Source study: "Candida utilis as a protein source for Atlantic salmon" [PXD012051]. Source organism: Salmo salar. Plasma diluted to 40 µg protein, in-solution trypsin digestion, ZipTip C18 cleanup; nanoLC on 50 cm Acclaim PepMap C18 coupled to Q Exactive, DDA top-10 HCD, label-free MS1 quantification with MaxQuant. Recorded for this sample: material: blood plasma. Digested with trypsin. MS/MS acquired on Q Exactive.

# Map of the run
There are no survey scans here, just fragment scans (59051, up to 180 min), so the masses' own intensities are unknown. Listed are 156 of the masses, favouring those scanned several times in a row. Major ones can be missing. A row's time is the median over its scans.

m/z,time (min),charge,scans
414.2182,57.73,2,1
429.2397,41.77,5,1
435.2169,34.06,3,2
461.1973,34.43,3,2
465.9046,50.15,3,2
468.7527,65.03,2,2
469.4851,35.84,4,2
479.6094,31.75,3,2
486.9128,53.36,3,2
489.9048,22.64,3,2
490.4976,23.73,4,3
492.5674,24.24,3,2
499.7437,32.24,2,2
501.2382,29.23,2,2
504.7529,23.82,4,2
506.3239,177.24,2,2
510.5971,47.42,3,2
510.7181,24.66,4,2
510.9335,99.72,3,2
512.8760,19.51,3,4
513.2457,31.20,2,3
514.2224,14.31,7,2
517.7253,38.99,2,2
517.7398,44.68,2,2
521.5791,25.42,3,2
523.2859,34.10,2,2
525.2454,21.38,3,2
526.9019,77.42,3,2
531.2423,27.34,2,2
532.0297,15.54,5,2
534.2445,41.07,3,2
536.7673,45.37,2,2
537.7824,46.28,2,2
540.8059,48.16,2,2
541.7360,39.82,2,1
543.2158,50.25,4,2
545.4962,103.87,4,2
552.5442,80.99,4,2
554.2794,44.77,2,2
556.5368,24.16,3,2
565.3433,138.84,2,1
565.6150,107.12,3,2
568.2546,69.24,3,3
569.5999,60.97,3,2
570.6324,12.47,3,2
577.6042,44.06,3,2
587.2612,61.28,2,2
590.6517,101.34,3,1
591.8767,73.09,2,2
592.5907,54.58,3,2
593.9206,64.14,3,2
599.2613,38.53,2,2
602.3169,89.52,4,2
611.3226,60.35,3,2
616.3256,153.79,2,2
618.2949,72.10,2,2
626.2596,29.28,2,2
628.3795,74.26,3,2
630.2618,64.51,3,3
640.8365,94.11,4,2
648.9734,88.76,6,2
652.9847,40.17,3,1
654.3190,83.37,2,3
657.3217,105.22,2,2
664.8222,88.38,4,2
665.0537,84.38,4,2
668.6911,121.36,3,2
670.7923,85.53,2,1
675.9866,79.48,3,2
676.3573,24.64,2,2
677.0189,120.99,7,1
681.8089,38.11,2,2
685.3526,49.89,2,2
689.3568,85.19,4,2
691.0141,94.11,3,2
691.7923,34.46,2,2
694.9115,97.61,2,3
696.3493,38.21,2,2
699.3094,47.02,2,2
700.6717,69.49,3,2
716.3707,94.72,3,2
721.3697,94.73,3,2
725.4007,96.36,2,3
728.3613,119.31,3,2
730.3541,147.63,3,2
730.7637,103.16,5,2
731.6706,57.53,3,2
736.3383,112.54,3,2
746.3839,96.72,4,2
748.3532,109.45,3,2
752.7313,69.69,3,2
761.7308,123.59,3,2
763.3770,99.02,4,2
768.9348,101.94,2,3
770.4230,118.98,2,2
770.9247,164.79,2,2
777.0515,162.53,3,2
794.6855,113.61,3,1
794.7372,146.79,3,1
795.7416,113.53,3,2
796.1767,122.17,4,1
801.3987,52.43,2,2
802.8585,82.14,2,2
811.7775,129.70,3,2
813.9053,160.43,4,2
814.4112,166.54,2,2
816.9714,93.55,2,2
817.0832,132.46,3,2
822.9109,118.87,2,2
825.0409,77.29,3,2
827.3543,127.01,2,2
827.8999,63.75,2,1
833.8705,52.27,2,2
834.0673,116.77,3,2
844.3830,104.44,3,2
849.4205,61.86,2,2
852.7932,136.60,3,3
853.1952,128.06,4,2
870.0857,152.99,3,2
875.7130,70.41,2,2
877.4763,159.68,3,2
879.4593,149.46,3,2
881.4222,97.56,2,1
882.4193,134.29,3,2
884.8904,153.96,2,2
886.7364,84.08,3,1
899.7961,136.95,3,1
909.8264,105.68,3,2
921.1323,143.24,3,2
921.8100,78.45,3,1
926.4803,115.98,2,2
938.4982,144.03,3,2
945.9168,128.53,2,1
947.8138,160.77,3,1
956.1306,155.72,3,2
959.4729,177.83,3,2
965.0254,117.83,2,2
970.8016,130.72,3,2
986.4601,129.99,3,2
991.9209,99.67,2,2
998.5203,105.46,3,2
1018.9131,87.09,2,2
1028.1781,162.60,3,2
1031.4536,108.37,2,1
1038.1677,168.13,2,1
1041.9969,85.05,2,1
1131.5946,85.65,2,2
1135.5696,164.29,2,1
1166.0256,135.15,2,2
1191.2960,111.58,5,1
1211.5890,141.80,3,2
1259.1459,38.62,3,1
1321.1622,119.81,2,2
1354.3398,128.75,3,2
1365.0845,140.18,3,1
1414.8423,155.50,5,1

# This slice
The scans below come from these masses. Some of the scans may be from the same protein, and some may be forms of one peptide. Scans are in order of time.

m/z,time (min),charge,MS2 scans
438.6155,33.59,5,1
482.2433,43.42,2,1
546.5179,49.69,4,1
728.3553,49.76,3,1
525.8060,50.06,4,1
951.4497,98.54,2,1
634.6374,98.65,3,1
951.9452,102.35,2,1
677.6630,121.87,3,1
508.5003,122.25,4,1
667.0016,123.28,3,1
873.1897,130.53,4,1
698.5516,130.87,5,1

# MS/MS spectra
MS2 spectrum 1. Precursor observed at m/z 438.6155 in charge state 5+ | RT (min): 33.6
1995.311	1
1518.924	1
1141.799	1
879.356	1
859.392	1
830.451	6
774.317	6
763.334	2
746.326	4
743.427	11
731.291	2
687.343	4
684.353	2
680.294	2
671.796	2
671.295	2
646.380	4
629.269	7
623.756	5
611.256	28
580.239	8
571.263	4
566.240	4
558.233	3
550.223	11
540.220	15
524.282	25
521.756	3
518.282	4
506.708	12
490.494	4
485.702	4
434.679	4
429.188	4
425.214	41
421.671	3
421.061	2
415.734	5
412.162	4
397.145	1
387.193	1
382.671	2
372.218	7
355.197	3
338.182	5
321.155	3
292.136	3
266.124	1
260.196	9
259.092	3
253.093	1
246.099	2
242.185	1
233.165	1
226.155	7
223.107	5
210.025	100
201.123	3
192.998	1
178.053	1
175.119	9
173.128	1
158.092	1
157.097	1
Candidate sequences:
1) SGSHDSRDQEFISPKEEIK: 0.99
Peaks accounted for: 242.185 [y2-H2O]; 260.196 [y2]; 372.218 [y6^2]; 415.734 [y7^2]; 421.671 [b8^2]; 485.702 [b9^2]; 518.282 [y4]; 550.223 [b10^2]; 623.756 [b11^2]; 646.380 [y5]; 671.295 [b12-H2O^2]; 671.796 [b12-H2O^2+i]; 680.294 [b12^2]; 743.427 [y6]; 763.334 [b14-H2O^2]
Probable second peptide in the scan: EYHQAYVSYR [z=3] - 175.119 [y1]; 338.182 [y2]; 425.214 [y3]; 524.282 [y4]; 558.233 [b4]; 629.269 [b5]; 687.343 [y5]

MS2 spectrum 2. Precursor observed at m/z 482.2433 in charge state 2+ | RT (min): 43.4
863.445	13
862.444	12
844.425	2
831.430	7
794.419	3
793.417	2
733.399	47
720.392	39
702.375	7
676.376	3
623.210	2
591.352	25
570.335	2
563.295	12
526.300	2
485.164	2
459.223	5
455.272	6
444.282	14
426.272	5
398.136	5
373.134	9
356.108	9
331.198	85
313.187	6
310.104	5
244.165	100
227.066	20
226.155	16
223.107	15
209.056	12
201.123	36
Candidate sequences:
1) DQEFISPK: 0.99
Peaks accounted for: 201.123 [int(IS)]; 226.155 [y2-H2O]; 227.066 [b2-NH3]; 244.165 [y2]; 313.187 [y3-H2O]; 331.198 [y3]; 356.108 [b3-NH3]; 373.134 [b3]; 426.272 [y4-H2O]; 444.282 [y4]; 591.352 [y5]; 702.375 [y6-H2O]; 720.392 [y6]; 831.430 [y7-NH3]

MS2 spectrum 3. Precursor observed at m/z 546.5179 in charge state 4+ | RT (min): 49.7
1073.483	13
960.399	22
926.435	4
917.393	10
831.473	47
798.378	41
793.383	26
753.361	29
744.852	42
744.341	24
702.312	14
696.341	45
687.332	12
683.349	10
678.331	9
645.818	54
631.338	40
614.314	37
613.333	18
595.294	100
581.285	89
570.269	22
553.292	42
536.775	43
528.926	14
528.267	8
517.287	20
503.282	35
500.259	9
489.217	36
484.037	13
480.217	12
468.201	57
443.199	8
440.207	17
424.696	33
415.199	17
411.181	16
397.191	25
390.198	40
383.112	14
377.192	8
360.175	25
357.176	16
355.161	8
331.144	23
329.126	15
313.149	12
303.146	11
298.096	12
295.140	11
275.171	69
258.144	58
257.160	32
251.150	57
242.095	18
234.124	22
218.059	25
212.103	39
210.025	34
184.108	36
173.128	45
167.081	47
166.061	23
Candidate sequences:
1) IHC[+57.0215]GIPNTTVLEESDRGER: 0.99
Peaks accounted for: 184.108 [int(PN-CO)]; 212.103 [int(PN)]; 218.059 [int(C[+57.0215]G)]; 251.150 [b2]; 295.140 [int(PNT-H2O)]; 298.096 [int(HC[+57.0215])]; 313.149 [int(PNT)]; 331.144 [int(C[+57.0215]GI)]; 360.175 [y6^2]; 411.181 [b3]; 424.696 [y7^2]; 440.207 [a4]; 468.201 [b4]; 480.217 [y8-H2O^2]; 489.217 [y8^2]; 500.259 [y4-NH3]; 517.287 [y4]; 553.292 [a5]; 581.285 [b5]; 595.294 [y10^2]; 645.818 [y11^2]; 678.331 [b6]; 687.332 [y12-H2O^2]; 696.341 [y12^2]; 702.312 [y6-NH3]; 744.852 [y13-NH3^2]; 753.361 [y13^2]; 960.399 [y8-NH3]; 1073.483 [y9-NH3]

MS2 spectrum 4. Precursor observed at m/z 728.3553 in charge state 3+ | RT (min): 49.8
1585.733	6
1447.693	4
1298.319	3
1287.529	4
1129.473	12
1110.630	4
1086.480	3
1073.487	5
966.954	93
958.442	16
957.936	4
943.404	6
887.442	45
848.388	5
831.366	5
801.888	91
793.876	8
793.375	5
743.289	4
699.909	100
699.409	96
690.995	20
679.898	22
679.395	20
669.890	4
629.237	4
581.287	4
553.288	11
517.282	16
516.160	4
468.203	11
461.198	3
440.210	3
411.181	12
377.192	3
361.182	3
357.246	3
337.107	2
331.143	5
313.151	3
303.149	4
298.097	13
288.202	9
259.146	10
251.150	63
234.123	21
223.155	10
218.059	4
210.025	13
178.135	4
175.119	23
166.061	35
The same neutral mass as scan 3, at another charge and at about the same time. The peaks in common include scan 3's b2, b3, b4, b5 and y4.
Candidate sequences:
1) IHC[+57.0215]GIPNTTVLEESDRGER: 0.90
Peaks accounted for: 175.119 [y1]; 218.059 [int(C[+57.0215]G)]; 223.155 [a2]; 251.150 [b2]; 259.146 [y4^2]; 298.097 [int(HC[+57.0215])]; 313.151 [int(PNT)]; 331.143 [int(C[+57.0215]GI)]; 361.182 [y3]; 411.181 [b3]; 440.210 [a4]; 468.203 [b4]; 517.282 [y4]; 553.288 [a5]; 581.287 [b5]; 793.375 [y14-NH3^2]; 793.876 [y14-NH3^2+i]; 801.888 [y14^2]; 831.366 [y7-NH3]; 848.388 [y7]; 958.442 [y17-NH3^2]; 966.954 [y17^2]; 1073.487 [y9-NH3]; 1447.693 [b13-NH3]; 1585.733 [y14-NH3]

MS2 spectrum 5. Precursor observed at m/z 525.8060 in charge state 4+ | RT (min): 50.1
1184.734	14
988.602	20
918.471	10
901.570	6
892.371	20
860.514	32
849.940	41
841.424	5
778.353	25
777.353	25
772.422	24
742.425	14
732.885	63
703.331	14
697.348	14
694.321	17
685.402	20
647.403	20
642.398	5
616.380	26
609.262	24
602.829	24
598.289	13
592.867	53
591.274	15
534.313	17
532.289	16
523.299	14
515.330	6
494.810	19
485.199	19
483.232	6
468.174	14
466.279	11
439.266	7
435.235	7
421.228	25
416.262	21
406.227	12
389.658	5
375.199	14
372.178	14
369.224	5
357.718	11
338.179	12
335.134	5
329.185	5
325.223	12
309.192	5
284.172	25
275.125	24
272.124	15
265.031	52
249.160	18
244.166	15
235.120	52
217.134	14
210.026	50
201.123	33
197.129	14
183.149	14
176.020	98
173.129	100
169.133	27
Candidate sequences:
1) TVQGTTDIVPVKNVIIHHK at M+1: 0.99
Peaks accounted for: 173.129 [a2]; 201.123 [b2]; 284.172 [y2]; 325.223 [int(PVK)]; 329.185 [b3]; 421.228 [y3]; 439.266 [int(PVKN)]; 494.810 [y8^2]; 534.313 [y4]; 592.867 [y10^2]; 642.398 [y11^2]; 647.403 [y5]; 703.331 [b7]; 860.514 [y7]; 988.602 [y8]; 1184.734 [y10]

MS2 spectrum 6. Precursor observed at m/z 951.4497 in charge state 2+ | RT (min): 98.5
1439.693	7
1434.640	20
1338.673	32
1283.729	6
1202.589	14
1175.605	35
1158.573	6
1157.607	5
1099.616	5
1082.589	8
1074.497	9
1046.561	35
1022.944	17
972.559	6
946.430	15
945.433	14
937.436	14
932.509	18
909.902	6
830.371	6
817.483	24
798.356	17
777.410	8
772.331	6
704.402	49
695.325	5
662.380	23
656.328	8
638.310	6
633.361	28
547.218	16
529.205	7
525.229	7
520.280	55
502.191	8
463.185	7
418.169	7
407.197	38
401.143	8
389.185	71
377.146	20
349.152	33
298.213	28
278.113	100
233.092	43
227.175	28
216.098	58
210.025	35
Candidate sequences:
1) YNANTYENDIALIEMK: 0.99
Peaks accounted for: 216.098 [int(NT)]; 227.175 [int(LI)]; 278.113 [b2]; 298.213 [int(IAL)]; 349.152 [b3]; 389.185 [y3-H2O]; 407.197 [y3]; 463.185 [b4]; 520.280 [y4]; 547.218 [b5-NH3]; 633.361 [y5]; 704.402 [y6]; 817.483 [y7]; 932.509 [y8]; 1046.561 [y9]; 1157.607 [y10-H2O]; 1158.573 [y10-NH3]; 1175.605 [y10]; 1338.673 [y11]; 1439.693 [y12]

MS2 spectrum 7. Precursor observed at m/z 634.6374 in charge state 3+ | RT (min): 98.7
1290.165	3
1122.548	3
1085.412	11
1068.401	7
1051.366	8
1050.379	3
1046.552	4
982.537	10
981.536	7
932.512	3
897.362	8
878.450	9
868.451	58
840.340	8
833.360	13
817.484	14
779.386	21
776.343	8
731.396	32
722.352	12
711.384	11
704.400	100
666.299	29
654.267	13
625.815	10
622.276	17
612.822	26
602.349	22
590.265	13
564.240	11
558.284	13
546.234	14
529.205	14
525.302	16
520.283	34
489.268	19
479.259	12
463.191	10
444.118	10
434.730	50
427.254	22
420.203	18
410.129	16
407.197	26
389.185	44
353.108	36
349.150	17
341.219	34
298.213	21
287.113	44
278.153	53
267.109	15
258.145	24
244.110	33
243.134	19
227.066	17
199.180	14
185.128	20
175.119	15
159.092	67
The same neutral mass as scan 6, in a different charge state and at about the same time. Shared peaks include scan 6's b3, b4, y3, y4, y6, y7, y8 and y9.
Candidate sequences:
1) YNANTYENDIALIEMK: 0.99
Peaks accounted for: 278.153 [y2]; 298.213 [int(IAL)]; 349.150 [b3]; 389.185 [y3-H2O]; 407.197 [y3]; 427.254 [int(ALIE)]; 463.191 [b4]; 520.283 [y4]; 546.234 [b5-H2O]; 564.240 [b5]; 704.400 [y6]; 817.484 [y7]; 932.512 [y8]; 1046.552 [y9]; 1068.401 [b9-NH3]; 1085.412 [b9]

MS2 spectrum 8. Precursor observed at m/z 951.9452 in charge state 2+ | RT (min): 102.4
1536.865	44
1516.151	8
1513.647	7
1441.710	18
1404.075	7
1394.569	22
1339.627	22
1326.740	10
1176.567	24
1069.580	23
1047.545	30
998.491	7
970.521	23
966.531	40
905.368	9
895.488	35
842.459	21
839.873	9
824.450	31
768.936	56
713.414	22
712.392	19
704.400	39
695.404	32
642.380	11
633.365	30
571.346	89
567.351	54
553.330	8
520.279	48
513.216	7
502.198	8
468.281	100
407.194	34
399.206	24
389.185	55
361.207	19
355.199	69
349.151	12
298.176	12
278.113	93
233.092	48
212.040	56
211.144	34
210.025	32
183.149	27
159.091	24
Against scan 7, this peptide measures about 0.99 Da heavier. Recurring here: that scan's b3, y3, y4 and y6. Moved by the same mass: that scan's y9 to 1047.545.
Candidate sequences:
1) YNANTYEN[+0.9840]DIALIEMK: 0.95
Peaks accounted for: 278.113 [b2]; 349.151 [b3]; 389.185 [y3-H2O]; 407.194 [y3]; 520.279 [y4]; 633.365 [y5]; 704.400 [y6]; 1047.545 [y9]; 1176.567 [y10]; 1339.627 [y11]

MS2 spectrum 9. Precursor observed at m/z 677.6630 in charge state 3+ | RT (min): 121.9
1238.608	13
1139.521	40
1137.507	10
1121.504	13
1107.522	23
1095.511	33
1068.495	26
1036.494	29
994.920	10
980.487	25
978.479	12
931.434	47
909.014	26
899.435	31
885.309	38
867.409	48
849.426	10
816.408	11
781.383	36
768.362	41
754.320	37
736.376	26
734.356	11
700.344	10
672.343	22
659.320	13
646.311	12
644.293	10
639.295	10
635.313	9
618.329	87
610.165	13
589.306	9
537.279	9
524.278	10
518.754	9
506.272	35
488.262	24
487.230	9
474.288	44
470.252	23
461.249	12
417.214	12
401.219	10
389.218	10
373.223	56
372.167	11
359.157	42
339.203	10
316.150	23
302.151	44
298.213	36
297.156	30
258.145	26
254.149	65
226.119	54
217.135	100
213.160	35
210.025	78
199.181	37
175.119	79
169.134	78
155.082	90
Candidate sequences: none found

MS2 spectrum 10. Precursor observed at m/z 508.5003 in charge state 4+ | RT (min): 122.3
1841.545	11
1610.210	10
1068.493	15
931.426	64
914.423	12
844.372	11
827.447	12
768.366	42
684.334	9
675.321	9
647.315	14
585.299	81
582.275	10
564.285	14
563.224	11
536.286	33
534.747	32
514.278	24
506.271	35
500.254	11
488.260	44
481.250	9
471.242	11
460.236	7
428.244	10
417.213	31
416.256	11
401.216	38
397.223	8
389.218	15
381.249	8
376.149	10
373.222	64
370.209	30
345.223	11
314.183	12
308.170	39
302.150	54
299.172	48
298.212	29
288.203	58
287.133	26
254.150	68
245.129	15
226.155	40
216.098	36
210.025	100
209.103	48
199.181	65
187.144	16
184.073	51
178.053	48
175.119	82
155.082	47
Candidate sequences:
1) FPGVYTQVAHYFDW[+31.9898]IR: 0.90
Peaks accounted for: 175.119 [y1]; 245.129 [b2]; 254.150 [int(PGV)]; 288.203 [y2]; 299.172 [int(QVA)]; 302.150 [b3]; 308.170 [int(VAH)]; 373.222 [a4]; 401.216 [b4]; 417.213 [int(PGVY)]; 488.260 [y3-H2O]; 506.271 [y3]; 534.747 [y7^2]; 536.286 [a5]; 563.224 [int(HYFD)]; 564.285 [b5]; 647.315 [b6-H2O]; 675.321 [y10-NH3^2]; 768.366 [y5]; 931.426 [y6]; 1068.493 [y7]

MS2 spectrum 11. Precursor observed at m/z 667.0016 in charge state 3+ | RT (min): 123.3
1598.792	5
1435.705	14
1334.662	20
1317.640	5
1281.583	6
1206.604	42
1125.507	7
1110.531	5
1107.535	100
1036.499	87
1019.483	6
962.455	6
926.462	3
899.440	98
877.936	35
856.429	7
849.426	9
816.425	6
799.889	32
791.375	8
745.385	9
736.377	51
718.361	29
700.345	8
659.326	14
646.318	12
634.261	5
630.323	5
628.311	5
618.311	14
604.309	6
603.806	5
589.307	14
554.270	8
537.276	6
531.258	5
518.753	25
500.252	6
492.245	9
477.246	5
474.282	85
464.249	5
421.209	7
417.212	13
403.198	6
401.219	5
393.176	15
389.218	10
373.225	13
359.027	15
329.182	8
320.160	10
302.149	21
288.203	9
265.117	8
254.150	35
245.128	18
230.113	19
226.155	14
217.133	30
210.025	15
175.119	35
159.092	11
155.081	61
Compared with scan 10, this peptide measures about 31.99 Da lighter. Recurring here: scan 10's b2, b3, b4, y1 and y2. Moved by the same mass, divided by the ion's charge: scan 10's y3 to 474.282, y5 to 736.377, y6 to 899.440, y7 to 1036.499, y7^2 to 518.753.
Candidate sequences:
1) FPGVYTQVAHYFDWIR: 0.99
Peaks accounted for: 155.081 [int(PG)]; 159.092 [imm(W)]; 175.119 [y1]; 217.133 [a2]; 230.113 [int(TQ)]; 245.128 [b2]; 254.150 [int(PGV)]; 265.117 [int(YT)]; 288.203 [y2]; 302.149 [b3]; 320.160 [int(GVY)]; 329.182 [int(TQV)]; 373.225 [a4]; 393.176 [int(YTQ)]; 401.219 [b4]; 417.212 [int(PGVY)]; 421.209 [int(GVYT)]; 474.282 [y3]; 492.245 [int(VYTQ)]; 518.753 [y7^2]; 554.270 [y8^2]; 589.307 [y4]; 603.806 [y9^2]; 604.309 [y9^2+i]; 646.318 [int(PGVYTQ)]; 659.326 [y10-NH3^2]; 718.361 [y11^2]; 736.377 [y5]; 791.375 [y12-NH3^2]; 799.889 [y12^2]; 849.426 [y13^2]; 877.936 [y14^2]; 899.440 [y6]; 926.462 [y15^2]; 1036.499 [y7]; 1107.535 [y8]; 1206.604 [y9]; 1317.640 [y10-NH3]; 1334.662 [y10]; 1435.705 [y11]

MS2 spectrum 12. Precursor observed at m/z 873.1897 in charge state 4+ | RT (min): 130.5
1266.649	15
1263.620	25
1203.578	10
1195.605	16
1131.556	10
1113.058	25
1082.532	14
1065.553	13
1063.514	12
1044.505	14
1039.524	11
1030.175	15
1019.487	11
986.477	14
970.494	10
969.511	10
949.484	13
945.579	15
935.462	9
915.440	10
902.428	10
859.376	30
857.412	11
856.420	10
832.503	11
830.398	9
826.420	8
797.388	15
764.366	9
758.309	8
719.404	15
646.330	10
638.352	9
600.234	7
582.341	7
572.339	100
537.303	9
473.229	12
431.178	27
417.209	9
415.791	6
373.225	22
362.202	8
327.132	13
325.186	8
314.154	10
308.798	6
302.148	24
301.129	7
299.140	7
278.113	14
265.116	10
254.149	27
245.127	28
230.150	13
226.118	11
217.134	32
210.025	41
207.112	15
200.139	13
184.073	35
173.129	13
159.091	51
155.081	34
Candidate sequences:
1) FPGVYTQVAHYFDWIRTHTGWSTVTKYNL at M+2: 0.60
Peaks accounted for: 159.091 [imm(W)]; 217.134 [a2]; 245.127 [b2]; 254.149 [int(PGV)]; 302.148 [b3]; 417.209 [int(PGVY)]; 537.303 [y4]; 638.352 [y5]; 719.404 [y6-H2O]; 1039.524 [y17^2]; 1082.532 [b10-H2O]; 1113.058 [y18^2]; 1263.620 [b11]

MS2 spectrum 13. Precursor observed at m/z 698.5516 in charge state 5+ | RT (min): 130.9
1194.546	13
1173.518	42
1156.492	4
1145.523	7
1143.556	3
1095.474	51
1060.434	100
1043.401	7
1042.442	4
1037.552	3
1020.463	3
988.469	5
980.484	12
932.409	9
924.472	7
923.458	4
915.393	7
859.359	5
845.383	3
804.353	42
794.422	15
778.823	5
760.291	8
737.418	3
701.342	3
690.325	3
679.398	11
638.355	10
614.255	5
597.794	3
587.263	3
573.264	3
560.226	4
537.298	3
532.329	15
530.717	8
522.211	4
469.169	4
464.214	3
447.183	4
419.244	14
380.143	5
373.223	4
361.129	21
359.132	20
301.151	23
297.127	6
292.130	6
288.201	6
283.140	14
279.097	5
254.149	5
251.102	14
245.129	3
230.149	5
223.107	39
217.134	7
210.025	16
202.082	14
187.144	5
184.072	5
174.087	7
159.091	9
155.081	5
Candidate sequences:
1) FPGVYTQVAHYFDWIRTHTGWSTVTKYNL at M+1: 0.60
Peaks accounted for: 159.091 [imm(W)]; 217.134 [a2]; 245.129 [b2]; 537.298 [y4]; 638.355 [y5]; 737.418 [y6]

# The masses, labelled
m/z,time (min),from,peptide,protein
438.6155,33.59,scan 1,SGSHDSRDQEFISPKEEIK,cfi
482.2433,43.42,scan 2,DQEFISPK,cfi
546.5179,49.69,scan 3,IHC[+57.0215]GIPNTTVLEESDRGER,cfi
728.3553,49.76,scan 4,IHC[+57.0215]GIPNTTVLEESDRGER,cfi
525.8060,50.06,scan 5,TVQGTTDIVPVKNVIIHHK at M+1,cfi
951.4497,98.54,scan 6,YNANTYENDIALIEMK,cfi
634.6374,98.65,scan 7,YNANTYENDIALIEMK,cfi
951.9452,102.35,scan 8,YNANTYEN[+0.9840]DIALIEMK,cfi
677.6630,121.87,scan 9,unlabelled,-
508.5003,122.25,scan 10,FPGVYTQVAHYFDW[+31.9898]IR,cfi
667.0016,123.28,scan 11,FPGVYTQVAHYFDWIR,cfi
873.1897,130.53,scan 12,FPGVYTQVAHYFDWIRTHTGWSTVTKYNL at M+2 (uncertain),"cfi, if the peptide is right"
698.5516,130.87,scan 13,FPGVYTQVAHYFDWIRTHTGWSTVTKYNL at M+1 (uncertain),"cfi, if the peptide is right"

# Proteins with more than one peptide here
- Scans 1, 2, 3, 4, 5, 6, 7, 8, 10 and 11: 6 peptides of LOW QUALITY PROTEIN: complement factor I (cfi, A0ABM3EF61). These scans cover residues 391-409, 419-437, 505-539 and 659-674 of its 687 residues. Scans 12 and 13 may belong here too.